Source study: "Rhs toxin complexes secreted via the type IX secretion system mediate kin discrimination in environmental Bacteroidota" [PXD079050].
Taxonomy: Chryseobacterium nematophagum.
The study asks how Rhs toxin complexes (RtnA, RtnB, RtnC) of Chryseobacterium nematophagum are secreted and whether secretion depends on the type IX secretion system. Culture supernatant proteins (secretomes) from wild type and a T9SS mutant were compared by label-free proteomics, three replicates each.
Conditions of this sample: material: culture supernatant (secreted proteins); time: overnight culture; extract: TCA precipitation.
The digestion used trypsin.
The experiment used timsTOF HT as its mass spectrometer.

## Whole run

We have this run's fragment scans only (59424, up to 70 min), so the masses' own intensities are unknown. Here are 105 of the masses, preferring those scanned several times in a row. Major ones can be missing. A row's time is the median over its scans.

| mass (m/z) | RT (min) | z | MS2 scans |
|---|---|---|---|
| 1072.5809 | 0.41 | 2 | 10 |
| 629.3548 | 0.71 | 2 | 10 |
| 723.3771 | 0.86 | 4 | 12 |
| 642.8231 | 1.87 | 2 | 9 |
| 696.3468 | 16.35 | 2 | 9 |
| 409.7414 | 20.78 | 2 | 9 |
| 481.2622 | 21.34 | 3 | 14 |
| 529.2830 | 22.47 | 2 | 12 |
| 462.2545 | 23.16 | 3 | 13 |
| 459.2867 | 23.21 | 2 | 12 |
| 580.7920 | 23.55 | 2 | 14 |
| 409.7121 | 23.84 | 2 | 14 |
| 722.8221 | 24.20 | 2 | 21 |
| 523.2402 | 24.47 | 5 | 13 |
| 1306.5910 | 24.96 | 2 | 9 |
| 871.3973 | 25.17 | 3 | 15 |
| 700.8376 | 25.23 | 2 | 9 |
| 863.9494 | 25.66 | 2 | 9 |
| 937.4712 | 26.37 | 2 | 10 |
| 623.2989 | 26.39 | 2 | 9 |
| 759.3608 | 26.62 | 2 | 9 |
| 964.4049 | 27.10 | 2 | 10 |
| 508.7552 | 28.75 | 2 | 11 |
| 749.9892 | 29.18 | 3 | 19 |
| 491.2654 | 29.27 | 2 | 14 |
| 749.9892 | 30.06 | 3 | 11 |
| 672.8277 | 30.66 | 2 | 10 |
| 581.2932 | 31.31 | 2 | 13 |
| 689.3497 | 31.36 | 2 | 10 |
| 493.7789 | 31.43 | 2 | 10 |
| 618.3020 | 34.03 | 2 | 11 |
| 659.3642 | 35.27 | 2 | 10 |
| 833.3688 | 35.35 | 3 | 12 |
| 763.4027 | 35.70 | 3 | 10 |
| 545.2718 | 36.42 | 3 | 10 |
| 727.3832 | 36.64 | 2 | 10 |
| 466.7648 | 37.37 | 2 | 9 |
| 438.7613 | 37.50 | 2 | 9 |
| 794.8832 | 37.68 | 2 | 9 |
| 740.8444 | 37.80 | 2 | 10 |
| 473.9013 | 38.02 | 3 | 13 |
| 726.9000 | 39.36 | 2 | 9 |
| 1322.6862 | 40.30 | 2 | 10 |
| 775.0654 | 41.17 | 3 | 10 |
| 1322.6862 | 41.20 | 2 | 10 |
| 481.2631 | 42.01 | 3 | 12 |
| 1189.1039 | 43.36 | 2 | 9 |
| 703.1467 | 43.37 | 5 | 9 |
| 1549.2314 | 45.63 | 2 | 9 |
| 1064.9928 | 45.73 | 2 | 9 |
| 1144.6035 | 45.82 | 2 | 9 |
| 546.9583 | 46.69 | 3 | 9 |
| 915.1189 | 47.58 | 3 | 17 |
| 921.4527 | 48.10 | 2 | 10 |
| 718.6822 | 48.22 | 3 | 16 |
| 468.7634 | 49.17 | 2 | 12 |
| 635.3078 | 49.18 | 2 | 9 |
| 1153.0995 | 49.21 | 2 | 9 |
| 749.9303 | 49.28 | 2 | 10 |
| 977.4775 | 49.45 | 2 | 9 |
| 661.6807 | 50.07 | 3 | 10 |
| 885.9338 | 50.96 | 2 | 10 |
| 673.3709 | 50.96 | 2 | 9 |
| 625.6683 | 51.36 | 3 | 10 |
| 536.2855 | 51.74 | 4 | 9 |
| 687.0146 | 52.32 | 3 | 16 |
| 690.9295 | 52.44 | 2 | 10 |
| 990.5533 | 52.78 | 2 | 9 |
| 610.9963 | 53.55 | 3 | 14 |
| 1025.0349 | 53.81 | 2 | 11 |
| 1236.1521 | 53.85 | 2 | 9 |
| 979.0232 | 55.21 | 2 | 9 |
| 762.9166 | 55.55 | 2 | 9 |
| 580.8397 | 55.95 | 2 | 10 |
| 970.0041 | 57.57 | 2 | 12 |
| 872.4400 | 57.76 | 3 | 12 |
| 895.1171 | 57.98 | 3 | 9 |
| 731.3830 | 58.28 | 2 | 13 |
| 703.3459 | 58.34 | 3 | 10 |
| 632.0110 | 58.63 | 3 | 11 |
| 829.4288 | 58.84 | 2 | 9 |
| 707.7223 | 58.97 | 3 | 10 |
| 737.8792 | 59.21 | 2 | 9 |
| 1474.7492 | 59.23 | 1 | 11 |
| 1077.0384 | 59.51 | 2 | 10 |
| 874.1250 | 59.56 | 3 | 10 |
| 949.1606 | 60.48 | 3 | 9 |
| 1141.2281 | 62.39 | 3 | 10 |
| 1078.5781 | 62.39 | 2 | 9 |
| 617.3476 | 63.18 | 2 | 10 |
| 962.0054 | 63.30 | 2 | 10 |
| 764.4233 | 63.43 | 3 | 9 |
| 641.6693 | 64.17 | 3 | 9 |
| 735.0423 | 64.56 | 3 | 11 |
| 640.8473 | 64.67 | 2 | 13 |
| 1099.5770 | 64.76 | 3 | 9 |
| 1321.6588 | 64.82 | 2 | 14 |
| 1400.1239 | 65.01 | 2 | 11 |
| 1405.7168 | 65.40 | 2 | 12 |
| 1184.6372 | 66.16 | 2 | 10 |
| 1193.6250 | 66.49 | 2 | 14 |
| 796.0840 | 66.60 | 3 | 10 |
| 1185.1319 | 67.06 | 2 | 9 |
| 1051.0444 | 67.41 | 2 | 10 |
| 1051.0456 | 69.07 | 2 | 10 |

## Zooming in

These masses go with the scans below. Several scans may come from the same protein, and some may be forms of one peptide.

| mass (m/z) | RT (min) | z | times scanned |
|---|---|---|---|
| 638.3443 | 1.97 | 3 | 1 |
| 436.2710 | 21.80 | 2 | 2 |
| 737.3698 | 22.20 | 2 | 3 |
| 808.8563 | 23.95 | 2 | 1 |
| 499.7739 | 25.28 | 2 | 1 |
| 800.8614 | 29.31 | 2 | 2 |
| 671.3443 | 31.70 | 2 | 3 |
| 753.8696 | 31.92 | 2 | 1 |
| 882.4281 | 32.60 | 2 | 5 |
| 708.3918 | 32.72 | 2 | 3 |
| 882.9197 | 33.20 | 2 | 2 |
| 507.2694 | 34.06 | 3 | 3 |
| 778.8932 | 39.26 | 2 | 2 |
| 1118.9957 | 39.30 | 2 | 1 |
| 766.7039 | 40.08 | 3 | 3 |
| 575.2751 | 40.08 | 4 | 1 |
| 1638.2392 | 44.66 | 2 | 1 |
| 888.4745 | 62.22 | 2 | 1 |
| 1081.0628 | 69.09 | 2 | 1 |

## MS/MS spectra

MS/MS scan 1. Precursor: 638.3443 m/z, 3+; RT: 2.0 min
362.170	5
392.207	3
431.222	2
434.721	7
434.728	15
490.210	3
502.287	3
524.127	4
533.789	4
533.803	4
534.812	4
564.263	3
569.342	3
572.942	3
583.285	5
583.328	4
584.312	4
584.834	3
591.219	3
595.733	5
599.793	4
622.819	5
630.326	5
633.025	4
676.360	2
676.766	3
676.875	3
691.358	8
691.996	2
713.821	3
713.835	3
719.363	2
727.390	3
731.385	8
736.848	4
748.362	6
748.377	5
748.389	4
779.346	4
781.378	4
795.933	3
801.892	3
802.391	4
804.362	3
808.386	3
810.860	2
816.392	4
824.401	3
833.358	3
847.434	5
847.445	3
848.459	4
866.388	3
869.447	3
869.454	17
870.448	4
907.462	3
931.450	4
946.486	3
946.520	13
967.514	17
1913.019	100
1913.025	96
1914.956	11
Peaks accounted for:
y6 691.358
y7 +G 748.377
y8 +V 847.445
y9 +V 946.520
b5 584.312
b6 +F 731.385
b7^2 +H 434.728
b8 +V 967.514
b9^2 +V 533.789
b10^2 +V 583.328
y16-NH3^2 870.448
precursor 1913.019
Proposed peptide: RLEANFHVVVGQMGSIR
Probability: 90%
Protein: Cell division protein FtsA (ftsA, A0A3M7LEW2)

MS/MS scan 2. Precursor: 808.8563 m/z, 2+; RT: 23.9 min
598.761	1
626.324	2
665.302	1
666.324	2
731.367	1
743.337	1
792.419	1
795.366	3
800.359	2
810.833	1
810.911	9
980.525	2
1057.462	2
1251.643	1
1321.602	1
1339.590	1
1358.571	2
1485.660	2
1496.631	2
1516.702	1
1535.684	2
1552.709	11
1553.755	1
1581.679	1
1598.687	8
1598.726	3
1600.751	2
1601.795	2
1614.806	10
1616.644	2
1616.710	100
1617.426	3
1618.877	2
Peaks accounted for:
y6 666.324
y7 +E 795.366
y9 +FD 1057.462
y13 1485.660
y13^2 743.337
y7-CH4SO 731.367
precursor 1616.710
Proposed peptide: MKNGEFDEGSM(+15.99)SLR
Probability: 90%
Protein: Glutamine--tRNA ligase (D1632_07540, A0A3M7LD86)

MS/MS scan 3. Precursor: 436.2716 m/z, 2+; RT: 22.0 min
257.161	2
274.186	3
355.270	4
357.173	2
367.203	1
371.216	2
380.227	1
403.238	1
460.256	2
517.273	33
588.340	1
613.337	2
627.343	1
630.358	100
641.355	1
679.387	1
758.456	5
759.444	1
Peaks accounted for:
y2 +VR 274.186
y3 +E 403.238
y4 +G 460.256
y5 +G 517.273
y6 +L 630.358
y7 +K 758.456
b3 +LKL 355.270
y2-NH3 257.161
y6-NH3 613.337
y7-NH3^2 371.216
Proposed peptide: LKLGGEVR
Probability: 99%
Protein: Glutamine--tRNA ligase (D1632_07540, A0A3M7LD86)

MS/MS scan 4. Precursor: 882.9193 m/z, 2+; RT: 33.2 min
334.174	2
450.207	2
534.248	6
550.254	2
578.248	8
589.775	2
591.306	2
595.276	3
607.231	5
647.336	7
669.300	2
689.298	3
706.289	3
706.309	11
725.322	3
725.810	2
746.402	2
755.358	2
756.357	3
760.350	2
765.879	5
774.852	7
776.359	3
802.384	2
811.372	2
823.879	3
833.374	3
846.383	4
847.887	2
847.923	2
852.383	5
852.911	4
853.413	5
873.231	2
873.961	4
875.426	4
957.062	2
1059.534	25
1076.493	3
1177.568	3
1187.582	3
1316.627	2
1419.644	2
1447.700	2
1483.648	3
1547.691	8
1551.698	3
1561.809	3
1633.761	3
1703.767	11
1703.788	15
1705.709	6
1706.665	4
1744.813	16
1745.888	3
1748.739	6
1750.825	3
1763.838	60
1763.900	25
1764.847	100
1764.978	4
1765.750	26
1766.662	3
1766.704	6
Peaks accounted for:
y4 534.248
y5 +I 647.336
y6 +V 746.402
y9 +PSE 1059.534
y10 +Q 1187.582
y11 +E 1316.627
y13^2 +VD 765.879
b3 +AYV 334.174
b5 +DE 578.248
b6 +Q 706.309
a5 550.254
Proposed peptide: AYVDEQPSEVITEQ(+0.98)R
Probability: 85%
Protein: Glutamine--tRNA ligase (D1632_07540, A0A3M7LD86)

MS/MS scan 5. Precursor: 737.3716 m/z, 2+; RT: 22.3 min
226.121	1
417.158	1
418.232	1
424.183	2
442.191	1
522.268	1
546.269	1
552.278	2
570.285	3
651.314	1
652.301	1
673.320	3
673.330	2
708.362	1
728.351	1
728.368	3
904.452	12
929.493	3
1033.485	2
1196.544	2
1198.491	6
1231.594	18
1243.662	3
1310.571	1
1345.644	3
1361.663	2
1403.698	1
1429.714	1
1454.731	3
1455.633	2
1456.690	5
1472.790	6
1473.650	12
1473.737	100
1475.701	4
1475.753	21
Peaks accounted for:
y4 522.268
y5 +E 651.314
y8 +PGV 904.452
y9 +E 1033.485
y11 +PT 1231.594
y12 +N 1345.644
y12^2 673.320
b5 570.285
b2-NH3 226.121
b5-H2O 552.278
precursor-H2O^2 728.368
precursor 1473.737
NPTE internal 442.191
Proposed peptide: KNPTEPGVESPYR
Probability: 99%
Protein: Glutamine--tRNA ligase (D1632_07540, A0A3M7LD86)

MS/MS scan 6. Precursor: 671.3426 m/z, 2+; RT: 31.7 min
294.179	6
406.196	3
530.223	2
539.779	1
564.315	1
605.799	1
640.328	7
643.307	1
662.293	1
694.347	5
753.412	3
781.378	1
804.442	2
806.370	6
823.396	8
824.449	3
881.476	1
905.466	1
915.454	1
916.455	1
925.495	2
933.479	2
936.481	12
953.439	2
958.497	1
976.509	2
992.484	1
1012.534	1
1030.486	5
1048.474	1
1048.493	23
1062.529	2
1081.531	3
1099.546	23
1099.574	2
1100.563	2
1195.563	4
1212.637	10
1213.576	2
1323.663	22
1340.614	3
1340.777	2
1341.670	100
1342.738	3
Peaks accounted for:
y2 +FK 294.179
y5 +RED 694.347
y6 +E 823.396
y7 +I 936.481
y8 +Y 1099.546
y9 +L 1212.637
b3 +ELY 406.196
b7 933.479
b8 +D 1048.493
b9 +F 1195.563
y6-NH3 806.370
y8-H2O 1081.531
b7-H2O 915.454
b7-NH3 916.455
b8-H2O 1030.486
precursor 1341.670
ERED internal 530.223
Proposed peptide: ELYIEREDFK
Probability: 99%
Protein: Glutamine--tRNA ligase (D1632_07540, A0A3M7LD86)
Probably mixed in: IESSTAISTFSAK (2+), giving y6 640.328, y7 753.412, y8 824.449, y9 925.495, y10 1012.534

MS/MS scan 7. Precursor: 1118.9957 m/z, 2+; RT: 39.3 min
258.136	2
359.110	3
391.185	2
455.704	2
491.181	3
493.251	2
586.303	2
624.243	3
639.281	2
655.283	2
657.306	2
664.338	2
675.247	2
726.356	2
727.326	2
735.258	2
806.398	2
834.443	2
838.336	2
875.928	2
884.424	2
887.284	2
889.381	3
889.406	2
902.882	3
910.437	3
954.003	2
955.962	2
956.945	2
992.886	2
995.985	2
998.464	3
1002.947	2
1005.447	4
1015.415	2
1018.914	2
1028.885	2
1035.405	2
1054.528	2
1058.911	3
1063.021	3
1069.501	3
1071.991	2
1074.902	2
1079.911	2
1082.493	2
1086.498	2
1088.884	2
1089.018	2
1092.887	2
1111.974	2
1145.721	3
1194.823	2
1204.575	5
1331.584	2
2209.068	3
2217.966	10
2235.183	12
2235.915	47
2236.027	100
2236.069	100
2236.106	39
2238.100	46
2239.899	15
Peaks accounted for:
y3 +DEK 391.185
y5 +TY 655.283
y7 +YA 889.406
y10 +TTI 1204.575
b4 491.181
y9-NH3 1086.498
b9-H2O 1015.415
b12-NH3 1331.584
Proposed peptide: VEM(+15.99)DENGEITTIYATYDEK
Probability: 90%
Protein: Glutamine--tRNA ligase (D1632_07540, A0A3M7LD86)

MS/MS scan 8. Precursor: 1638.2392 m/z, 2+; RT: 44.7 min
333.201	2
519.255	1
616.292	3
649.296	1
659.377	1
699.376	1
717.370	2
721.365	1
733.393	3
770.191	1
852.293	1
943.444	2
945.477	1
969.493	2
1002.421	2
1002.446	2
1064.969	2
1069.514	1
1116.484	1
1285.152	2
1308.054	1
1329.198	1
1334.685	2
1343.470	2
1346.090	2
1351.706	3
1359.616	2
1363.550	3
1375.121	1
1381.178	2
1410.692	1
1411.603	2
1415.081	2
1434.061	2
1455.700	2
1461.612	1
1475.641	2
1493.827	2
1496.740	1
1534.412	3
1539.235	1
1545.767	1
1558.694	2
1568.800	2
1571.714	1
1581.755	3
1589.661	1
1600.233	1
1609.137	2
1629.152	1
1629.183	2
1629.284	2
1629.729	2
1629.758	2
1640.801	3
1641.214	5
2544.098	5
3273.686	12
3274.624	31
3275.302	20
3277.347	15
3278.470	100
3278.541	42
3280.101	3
Peaks accounted for:
y5 519.255
y9 1002.446
y10 +N 1116.484
y14 1589.661
y22 2544.098
y25^2 +ENY 1475.641
y18-H2O^2 1064.969
precursor-NH3^2 1629.729
Proposed peptide: LVIENYPDGQEEWLETENNPEQEDAGTR
Probability: 60%
Protein: Glutamine--tRNA ligase (D1632_07540, A0A3M7LD86), if the peptide is right

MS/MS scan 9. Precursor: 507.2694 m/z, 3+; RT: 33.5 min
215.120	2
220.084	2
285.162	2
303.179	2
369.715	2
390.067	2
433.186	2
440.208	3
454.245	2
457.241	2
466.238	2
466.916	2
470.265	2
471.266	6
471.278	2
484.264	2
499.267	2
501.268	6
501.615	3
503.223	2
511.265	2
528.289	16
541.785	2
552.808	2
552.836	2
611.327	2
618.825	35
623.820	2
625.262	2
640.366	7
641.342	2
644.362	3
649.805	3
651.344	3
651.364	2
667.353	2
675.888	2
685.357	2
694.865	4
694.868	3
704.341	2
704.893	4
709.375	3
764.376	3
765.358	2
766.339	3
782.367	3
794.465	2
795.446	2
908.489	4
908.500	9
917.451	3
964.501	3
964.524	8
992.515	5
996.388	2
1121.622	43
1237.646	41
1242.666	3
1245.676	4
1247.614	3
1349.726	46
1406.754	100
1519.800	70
Peaks accounted for: -
Proposed peptide: unassigned

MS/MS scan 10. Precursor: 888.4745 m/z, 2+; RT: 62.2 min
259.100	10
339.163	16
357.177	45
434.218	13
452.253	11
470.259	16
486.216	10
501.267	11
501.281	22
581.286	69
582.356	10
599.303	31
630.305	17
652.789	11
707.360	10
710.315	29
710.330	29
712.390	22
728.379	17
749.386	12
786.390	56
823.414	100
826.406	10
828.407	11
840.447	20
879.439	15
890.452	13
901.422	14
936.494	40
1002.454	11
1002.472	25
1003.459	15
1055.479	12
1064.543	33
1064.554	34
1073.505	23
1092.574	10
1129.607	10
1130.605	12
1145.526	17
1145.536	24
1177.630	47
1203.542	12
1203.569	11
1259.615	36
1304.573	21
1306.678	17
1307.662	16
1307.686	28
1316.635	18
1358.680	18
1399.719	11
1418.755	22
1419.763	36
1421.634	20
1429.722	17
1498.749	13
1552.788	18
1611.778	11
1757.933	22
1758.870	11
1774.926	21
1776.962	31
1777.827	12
Peaks accounted for:
y3 +C(+57.02)VR 434.218
y4 +F 581.286
y5 +E 710.330
y6 +L 823.414
y7 +L 936.494
y8 +Q 1064.554
y9 +L 1177.630
y10 +E 1306.678
y11 +I 1419.763
b3 +ENL 357.177
b4 +I 470.259
b5 +E 599.303
b6 +L 712.390
b7 +Q 840.447
b3-H2O 339.163
b4-H2O 452.253
y10 iso1 1307.686
Proposed peptide: ENLIELQLLEFC(+57.02)VR
Probability: 99%
Protein: Glutamine--tRNA ligase (D1632_07540, A0A3M7LD86)

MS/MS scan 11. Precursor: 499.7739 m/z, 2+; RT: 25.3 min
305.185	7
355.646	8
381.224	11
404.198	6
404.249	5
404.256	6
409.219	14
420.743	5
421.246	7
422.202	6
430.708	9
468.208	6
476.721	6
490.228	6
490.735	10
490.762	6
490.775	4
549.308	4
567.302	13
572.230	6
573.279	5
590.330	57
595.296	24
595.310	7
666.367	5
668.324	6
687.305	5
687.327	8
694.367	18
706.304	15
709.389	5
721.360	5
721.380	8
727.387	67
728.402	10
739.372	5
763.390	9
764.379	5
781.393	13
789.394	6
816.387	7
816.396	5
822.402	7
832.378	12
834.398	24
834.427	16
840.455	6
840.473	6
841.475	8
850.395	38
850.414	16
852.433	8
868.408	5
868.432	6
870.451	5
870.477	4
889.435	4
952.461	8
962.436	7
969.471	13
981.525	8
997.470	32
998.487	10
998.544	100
Peaks accounted for:
y3 +SAK 305.185
y4 +V 404.249
y5 +W 590.330
y6 +H 727.387
y7 +L 840.473
y7^2 420.743
b4 409.219
b5 +W 595.296
b6 +V 694.367
b7 +S 781.393
b8 +A 852.433
b7-H2O 763.390
b8-H2O 834.427
a4 381.224
a5 567.302
a6 666.367
precursor-H2O^2 490.775
precursor 998.544
Proposed peptide: GTLHWVSAK
Probability: 99%
Protein: Glutamine--tRNA ligase (D1632_07540, A0A3M7LD86)

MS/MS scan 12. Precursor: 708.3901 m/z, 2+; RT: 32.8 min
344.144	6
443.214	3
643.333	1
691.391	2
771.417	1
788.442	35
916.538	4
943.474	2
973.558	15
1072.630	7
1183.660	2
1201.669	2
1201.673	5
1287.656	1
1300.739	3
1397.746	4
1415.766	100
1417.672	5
Peaks accounted for:
y5 691.391
y6 +P 788.442
y7 +K 916.538
y8 +G 973.558
y9 +V 1072.630
y10 +E 1201.669
y11 +V 1300.739
b3 +DVE 344.144
b4 +V 443.214
y6-NH3 771.417
y10-H2O 1183.660
precursor 1415.766
Proposed peptide: DVEVGKPLQFQR
Probability: 99%
Protein: Glutamine--tRNA ligase (D1632_07540, A0A3M7LD86)

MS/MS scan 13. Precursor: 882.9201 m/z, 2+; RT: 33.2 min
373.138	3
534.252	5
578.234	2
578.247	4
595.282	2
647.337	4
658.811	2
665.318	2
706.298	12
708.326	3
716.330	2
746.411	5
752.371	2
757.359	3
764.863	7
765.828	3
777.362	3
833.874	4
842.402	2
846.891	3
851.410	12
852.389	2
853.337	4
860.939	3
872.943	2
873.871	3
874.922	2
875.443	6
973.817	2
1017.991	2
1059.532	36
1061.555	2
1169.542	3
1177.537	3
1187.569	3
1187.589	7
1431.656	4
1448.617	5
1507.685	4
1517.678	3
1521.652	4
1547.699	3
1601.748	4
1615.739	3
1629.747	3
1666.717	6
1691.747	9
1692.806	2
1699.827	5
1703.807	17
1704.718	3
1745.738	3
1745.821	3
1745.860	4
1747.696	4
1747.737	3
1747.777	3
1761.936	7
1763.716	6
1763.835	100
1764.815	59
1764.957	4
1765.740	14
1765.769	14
Same precursor as scan 4 and at about the same time. Shared peaks include scan 4's b5, b6, y4, y5, y6, y9 and y10.
Peaks accounted for:
y4 534.252
y5 +I 647.337
y6 +V 746.411
y7 +E 875.443
y9 +PS 1059.532
y10 +Q 1187.589
y11^2 +E 658.811
y12 +D 1431.656
y12^2 716.330
b5 578.247
b6 +Q 706.298
y13-NH3^2 757.359
precursor 1764.815
Proposed peptide: AYVDEQPSEVITEQ(+0.98)R
Probability: 95%
Protein: Glutamine--tRNA ligase (D1632_07540, A0A3M7LD86)

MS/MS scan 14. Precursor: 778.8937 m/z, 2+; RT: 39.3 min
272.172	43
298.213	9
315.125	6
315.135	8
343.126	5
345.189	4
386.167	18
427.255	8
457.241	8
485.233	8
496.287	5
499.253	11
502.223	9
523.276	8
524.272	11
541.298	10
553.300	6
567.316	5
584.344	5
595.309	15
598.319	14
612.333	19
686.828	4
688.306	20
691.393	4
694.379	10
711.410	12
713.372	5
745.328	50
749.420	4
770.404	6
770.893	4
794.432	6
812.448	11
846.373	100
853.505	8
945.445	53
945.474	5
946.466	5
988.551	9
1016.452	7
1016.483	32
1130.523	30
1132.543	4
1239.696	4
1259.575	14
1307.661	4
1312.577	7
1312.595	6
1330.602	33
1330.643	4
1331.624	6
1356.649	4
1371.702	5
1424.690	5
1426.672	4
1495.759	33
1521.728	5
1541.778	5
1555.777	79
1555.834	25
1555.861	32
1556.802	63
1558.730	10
Peaks accounted for:
y2 +PR 272.172
y4 +DD 502.223
y5 +W 688.306
y6 +G 745.328
y7 +T 846.373
y8 +V 945.445
y9 +A 1016.483
y10 +N 1130.523
y11 +E 1259.575
y12 +A 1330.602
b3 +LIA 298.213
b4 +E 427.255
b5 +N 541.298
b6 +A 612.333
b7 +V 711.410
b8 +T 812.448
y12-H2O 1312.595
y13-NH3 1426.672
b5-NH3 524.272
b6-NH3 595.309
b7-NH3 694.379
b8-H2O 794.432
a6 584.344
AENA internal 386.167
Proposed peptide: LIAENAVTGWDDPR
Probability: 99%
Protein: Glutamine--tRNA ligase (D1632_07540, A0A3M7LD86)

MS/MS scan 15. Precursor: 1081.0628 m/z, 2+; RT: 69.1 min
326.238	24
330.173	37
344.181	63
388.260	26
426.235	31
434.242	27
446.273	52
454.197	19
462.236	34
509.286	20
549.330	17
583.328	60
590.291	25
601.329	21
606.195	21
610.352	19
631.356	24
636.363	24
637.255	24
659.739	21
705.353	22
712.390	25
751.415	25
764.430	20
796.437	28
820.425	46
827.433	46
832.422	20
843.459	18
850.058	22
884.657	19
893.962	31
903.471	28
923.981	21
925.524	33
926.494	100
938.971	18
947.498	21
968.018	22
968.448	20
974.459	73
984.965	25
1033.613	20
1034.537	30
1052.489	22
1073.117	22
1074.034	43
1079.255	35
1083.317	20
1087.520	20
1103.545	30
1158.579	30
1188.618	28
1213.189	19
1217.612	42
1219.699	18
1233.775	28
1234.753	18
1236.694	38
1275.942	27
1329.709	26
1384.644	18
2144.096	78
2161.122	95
Peaks accounted for:
y4 446.273
y6 +AN 631.356
y10 1103.545
y12 +II 1329.709
y16^2 923.981
b4 462.236
b7 +IEQ 832.422
a4 434.242
precursor 2161.122
Proposed peptide: SLNFIEQIIEDDLANGLTR
Probability: 90%
Protein: Glutamine--tRNA ligase (D1632_07540, A0A3M7LD86)

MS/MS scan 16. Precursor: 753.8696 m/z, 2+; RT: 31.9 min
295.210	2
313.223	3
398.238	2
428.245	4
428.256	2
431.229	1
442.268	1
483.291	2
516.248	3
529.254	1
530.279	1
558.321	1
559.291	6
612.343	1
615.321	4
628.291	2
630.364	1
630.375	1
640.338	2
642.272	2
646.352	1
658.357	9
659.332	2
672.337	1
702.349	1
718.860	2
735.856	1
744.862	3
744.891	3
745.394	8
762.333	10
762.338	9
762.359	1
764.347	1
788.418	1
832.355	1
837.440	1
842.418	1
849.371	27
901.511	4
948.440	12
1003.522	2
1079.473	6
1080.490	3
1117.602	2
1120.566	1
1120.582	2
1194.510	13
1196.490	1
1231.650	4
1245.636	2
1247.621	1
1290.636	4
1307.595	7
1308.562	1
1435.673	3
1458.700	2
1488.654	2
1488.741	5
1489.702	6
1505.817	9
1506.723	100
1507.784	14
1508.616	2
Peaks accounted for:
y6 762.338
y7 +S 849.371
y8 +V 948.440
y9 +M 1079.473
y10 +D 1194.510
y11 +I 1307.595
y12 +K 1435.673
b3 +AKI 313.223
b4 +D 428.245
b5 +M 559.291
b6 +V 658.357
b7 +S 745.394
y7-NH3 832.355
b3-H2O 295.210
b6-H2O 640.338
a6 630.364
precursor-H2O^2 744.862
precursor 1506.723
Proposed peptide: AKIDMVSPNMNMR
Probability: 99%
Protein: Glutamine--tRNA ligase (D1632_07540, A0A3M7LD86)

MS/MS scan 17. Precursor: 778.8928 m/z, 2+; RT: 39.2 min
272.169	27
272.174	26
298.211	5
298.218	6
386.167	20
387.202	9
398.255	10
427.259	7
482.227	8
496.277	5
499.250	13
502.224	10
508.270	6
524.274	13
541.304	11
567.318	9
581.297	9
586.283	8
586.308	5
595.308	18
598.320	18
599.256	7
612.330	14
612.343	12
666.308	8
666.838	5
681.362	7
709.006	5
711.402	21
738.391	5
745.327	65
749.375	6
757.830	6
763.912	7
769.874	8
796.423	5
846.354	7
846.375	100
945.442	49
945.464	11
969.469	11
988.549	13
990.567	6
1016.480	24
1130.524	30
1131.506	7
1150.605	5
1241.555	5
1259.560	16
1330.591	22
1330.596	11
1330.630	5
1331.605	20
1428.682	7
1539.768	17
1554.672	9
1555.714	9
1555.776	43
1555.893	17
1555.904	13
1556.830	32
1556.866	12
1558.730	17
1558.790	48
The same precursor as scan 14 and at about the same time. The peaks in common include that scan's y4, y6, y7, y8, y9, y10, y11 and y12.
Peaks accounted for:
y2 +PR 272.174
y3 +D 387.202
y4 +D 502.224
y6 +GW 745.327
y7 +T 846.375
y8 +V 945.442
y9 +A 1016.480
y10 +N 1130.524
y11 +E 1259.560
y12 +A 1330.596
b3 +LIA 298.211
b4 +E 427.259
b5 +N 541.304
b6 +A 612.330
b7 +V 711.402
y11-H2O 1241.555
b5-NH3 524.274
b6-NH3 595.308
precursor-H2O^2 769.874
AENA internal 386.167
Proposed peptide: LIAENAVTGWDDPR
Probability: 99%
Protein: Glutamine--tRNA ligase (D1632_07540, A0A3M7LD86)

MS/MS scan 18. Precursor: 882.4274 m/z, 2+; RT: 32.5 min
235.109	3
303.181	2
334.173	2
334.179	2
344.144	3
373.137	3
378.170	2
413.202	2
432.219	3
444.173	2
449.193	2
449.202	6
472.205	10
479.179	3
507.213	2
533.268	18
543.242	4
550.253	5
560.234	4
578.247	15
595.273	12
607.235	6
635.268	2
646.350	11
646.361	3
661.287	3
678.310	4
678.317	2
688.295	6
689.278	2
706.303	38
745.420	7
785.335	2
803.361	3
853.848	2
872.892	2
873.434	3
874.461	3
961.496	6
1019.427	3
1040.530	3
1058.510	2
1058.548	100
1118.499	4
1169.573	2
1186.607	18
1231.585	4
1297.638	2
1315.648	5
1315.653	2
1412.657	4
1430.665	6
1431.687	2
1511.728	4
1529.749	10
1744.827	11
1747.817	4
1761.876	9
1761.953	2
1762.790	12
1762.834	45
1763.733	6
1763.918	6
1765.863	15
Relative to scan 4, this peptide measures about 0.98 Da lighter. Shared peaks include that scan's b3, b5 and b6. Moved by the same mass: scan 4's y4 to 533.268, y5 to 646.350, y6 to 745.420, y9 to 1058.548, y10 to 1186.607.
Peaks accounted for:
y2 +QR 303.181
y3 +E 432.219
y4 +T 533.268
y5 +I 646.350
y6 +V 745.420
y7 +E 874.461
y8 +S 961.496
y9 +P 1058.548
y10 +Q 1186.607
y11 +E 1315.648
y12 +D 1430.665
y13 +V 1529.749
b2 +AY 235.109
b3 +V 334.179
b4 +D 449.202
b5 +E 578.247
b6 +Q 706.303
b7 +P 803.361
b9 +SE 1019.427
b10 +V 1118.499
b11 +I 1231.585
y9-H2O 1040.530
y10-NH3 1169.573
y11-H2O 1297.638
y12-H2O 1412.657
y13-H2O 1511.728
b5-H2O 560.234
b6-H2O 688.295
b6-NH3 689.278
b7-H2O 785.335
a5 550.253
a6 678.310
precursor-H2O^2 873.434
VDE internal 344.144
DEQ internal 373.137
PSEV internal 413.202
VDEQ internal 472.205
Proposed peptide: AYVDEQPSEVITEQR
Probability: 99%
Protein: Glutamine--tRNA ligase (D1632_07540, A0A3M7LD86)

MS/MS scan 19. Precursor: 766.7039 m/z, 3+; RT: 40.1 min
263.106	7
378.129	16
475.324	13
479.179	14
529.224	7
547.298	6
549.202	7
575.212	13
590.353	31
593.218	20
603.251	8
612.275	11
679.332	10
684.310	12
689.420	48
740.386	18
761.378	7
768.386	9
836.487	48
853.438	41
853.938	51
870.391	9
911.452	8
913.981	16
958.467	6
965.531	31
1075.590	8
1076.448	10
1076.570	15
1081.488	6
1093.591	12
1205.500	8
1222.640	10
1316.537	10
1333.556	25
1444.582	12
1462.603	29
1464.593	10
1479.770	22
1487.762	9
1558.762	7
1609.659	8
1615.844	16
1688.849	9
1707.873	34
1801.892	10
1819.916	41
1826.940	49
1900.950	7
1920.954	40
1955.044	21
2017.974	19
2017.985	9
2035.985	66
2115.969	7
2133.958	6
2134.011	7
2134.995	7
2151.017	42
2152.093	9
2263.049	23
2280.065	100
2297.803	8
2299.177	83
Peaks accounted for:
y4 475.324
y5 +D 590.353
y6 +V 689.420
y7 +F 836.487
y8 +E 965.531
y9 +Q 1093.591
y9^2 547.298
y10 +E 1222.640
y12 +KE 1479.770
y12^2 740.386
y14^2 +PE 853.438
y15 +N 1819.916
y16 +T 1920.954
y17 +D 2035.985
y17^3 679.332
y18 +D 2151.017
b2 +FD 263.106
b3 +D 378.129
b4 +T 479.179
b5 +N 593.218
b9 1076.448
b10 +E 1205.500
b10^2 603.251
b11 +Q 1333.556
b12 +E 1462.603
b13 +F 1609.659
y9-H2O 1075.590
y9-NH3 1076.570
y14-NH3 1688.849
y15-H2O 1801.892
y17-H2O 2017.974
b5-H2O 575.212
b11-NH3 1316.537
b12-H2O 1444.582
b18-H2O 2133.958
y14^2 iso1 853.938
Proposed peptide: FDDTNPEKEEQEFVDSIKK
Probability: 99%
Protein: Glutamine--tRNA ligase (D1632_07540, A0A3M7LD86)

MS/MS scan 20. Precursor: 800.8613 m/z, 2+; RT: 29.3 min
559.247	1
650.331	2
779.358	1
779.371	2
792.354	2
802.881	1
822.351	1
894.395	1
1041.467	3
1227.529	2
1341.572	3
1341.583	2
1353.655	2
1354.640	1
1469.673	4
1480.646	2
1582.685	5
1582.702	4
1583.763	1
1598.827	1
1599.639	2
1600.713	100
Against scan 2, the neutral mass is about 15.99 Da lighter. Shifted by that mass: that scan's y6 to 650.331, y7 to 779.371, y9 to 1041.467, y13 to 1469.673.
Peaks accounted for:
y6 650.331
y7 +E 779.371
y8 +D 894.395
y9 +F 1041.467
y11 +GE 1227.529
y12 +N 1341.572
y13 +K 1469.673
b7 822.351
precursor-NH3^2 792.354
precursor 1600.713
Proposed peptide: MKNGEFDEGSMSLR
Probability: 90%
Protein: Glutamine--tRNA ligase (D1632_07540, A0A3M7LD86)

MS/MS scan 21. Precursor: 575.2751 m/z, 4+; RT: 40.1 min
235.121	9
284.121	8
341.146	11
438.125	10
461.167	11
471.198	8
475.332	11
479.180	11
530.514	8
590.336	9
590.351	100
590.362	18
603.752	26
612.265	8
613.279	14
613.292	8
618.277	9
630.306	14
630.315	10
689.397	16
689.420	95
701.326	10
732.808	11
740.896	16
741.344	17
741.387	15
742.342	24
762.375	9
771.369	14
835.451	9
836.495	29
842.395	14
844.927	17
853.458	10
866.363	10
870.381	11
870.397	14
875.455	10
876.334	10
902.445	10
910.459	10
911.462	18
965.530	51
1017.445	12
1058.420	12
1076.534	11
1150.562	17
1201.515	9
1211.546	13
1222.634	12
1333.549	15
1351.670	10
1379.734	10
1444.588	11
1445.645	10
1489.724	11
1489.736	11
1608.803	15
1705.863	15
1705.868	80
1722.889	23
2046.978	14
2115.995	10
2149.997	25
The same neutral mass as scan 19, at another charge and at about the same time. The peaks in common include that scan's b4, b11, y4, y5, y6, y7, y8 and y10.
Peaks accounted for:
y4 475.332
y5 +D 590.351
y6 +V 689.420
y7 +F 836.495
y8 +E 965.530
y10 +EQ 1222.634
y11 +E 1351.670
y13 +EK 1608.803
y14 +P 1705.863
y15^2 +N 910.459
b4 479.180
b11 1333.549
y14-NH3^2 844.927
b4-H2O 461.167
b12-H2O 1444.588
NPE internal 341.146
PEKEE internal 613.279
PEKEEQ internal 741.344
Proposed peptide: FDDTNPEKEEQEFVDSIKK
Probability: 99%
Protein: Glutamine--tRNA ligase (D1632_07540, A0A3M7LD86)

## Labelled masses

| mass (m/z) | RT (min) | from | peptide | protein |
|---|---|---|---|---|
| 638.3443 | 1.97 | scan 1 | RLEANFHVVVGQMGSIR | ftsA |
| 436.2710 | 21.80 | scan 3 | LKLGGEVR | Glutamine--tRNA ligase (A0A3M7LD86) |
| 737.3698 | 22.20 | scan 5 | KNPTEPGVESPYR | Glutamine--tRNA ligase (A0A3M7LD86) |
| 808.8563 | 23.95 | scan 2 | MKNGEFDEGSM(+15.99)SLR | Glutamine--tRNA ligase (A0A3M7LD86) |
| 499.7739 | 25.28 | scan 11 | GTLHWVSAK | Glutamine--tRNA ligase (A0A3M7LD86) |
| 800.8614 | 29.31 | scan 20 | MKNGEFDEGSMSLR | Glutamine--tRNA ligase (A0A3M7LD86) |
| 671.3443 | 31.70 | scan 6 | ELYIEREDFK | Glutamine--tRNA ligase (A0A3M7LD86) |
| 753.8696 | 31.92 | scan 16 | AKIDMVSPNMNMR | Glutamine--tRNA ligase (A0A3M7LD86) |
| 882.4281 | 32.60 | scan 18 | AYVDEQPSEVITEQR | Glutamine--tRNA ligase (A0A3M7LD86) |
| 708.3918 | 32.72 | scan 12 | DVEVGKPLQFQR | Glutamine--tRNA ligase (A0A3M7LD86) |
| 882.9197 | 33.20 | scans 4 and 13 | AYVDEQPSEVITEQ(+0.98)R | Glutamine--tRNA ligase (A0A3M7LD86) |
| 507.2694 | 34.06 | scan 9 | unknown | - |
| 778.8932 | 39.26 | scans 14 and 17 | LIAENAVTGWDDPR | Glutamine--tRNA ligase (A0A3M7LD86) |
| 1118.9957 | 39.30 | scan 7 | VEM(+15.99)DENGEITTIYATYDEK | Glutamine--tRNA ligase (A0A3M7LD86) |
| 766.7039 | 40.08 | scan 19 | FDDTNPEKEEQEFVDSIKK | Glutamine--tRNA ligase (A0A3M7LD86) |
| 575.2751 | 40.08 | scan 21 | FDDTNPEKEEQEFVDSIKK | Glutamine--tRNA ligase (A0A3M7LD86) |
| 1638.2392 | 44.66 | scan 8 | LVIENYPDGQEEWLETENNPEQEDAGTR (uncertain) | Glutamine--tRNA ligase (A0A3M7LD86), if the peptide is right |
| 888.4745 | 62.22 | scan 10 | ENLIELQLLEFC(+57.02)VR | Glutamine--tRNA ligase (A0A3M7LD86) |
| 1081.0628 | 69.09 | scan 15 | SLNFIEQIIEDDLANGLTR | Glutamine--tRNA ligase (A0A3M7LD86) |

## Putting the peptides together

- Scans 2, 3, 4, 5, 6, 7, 10, 11, 12, 13, 14, 15, 16, 17, 18, 19, 20 and 21: 13 peptides of Glutamine--tRNA ligase (D1632_07540, A0A3M7LD86). These scans cover residues 7-25, 66-84, 119-146, 160-186, 278-291, 321-334, 387-396, 406-413, 425-443, 459-467 and 516-527 of its 557 residues. Scan 8 may belong here too.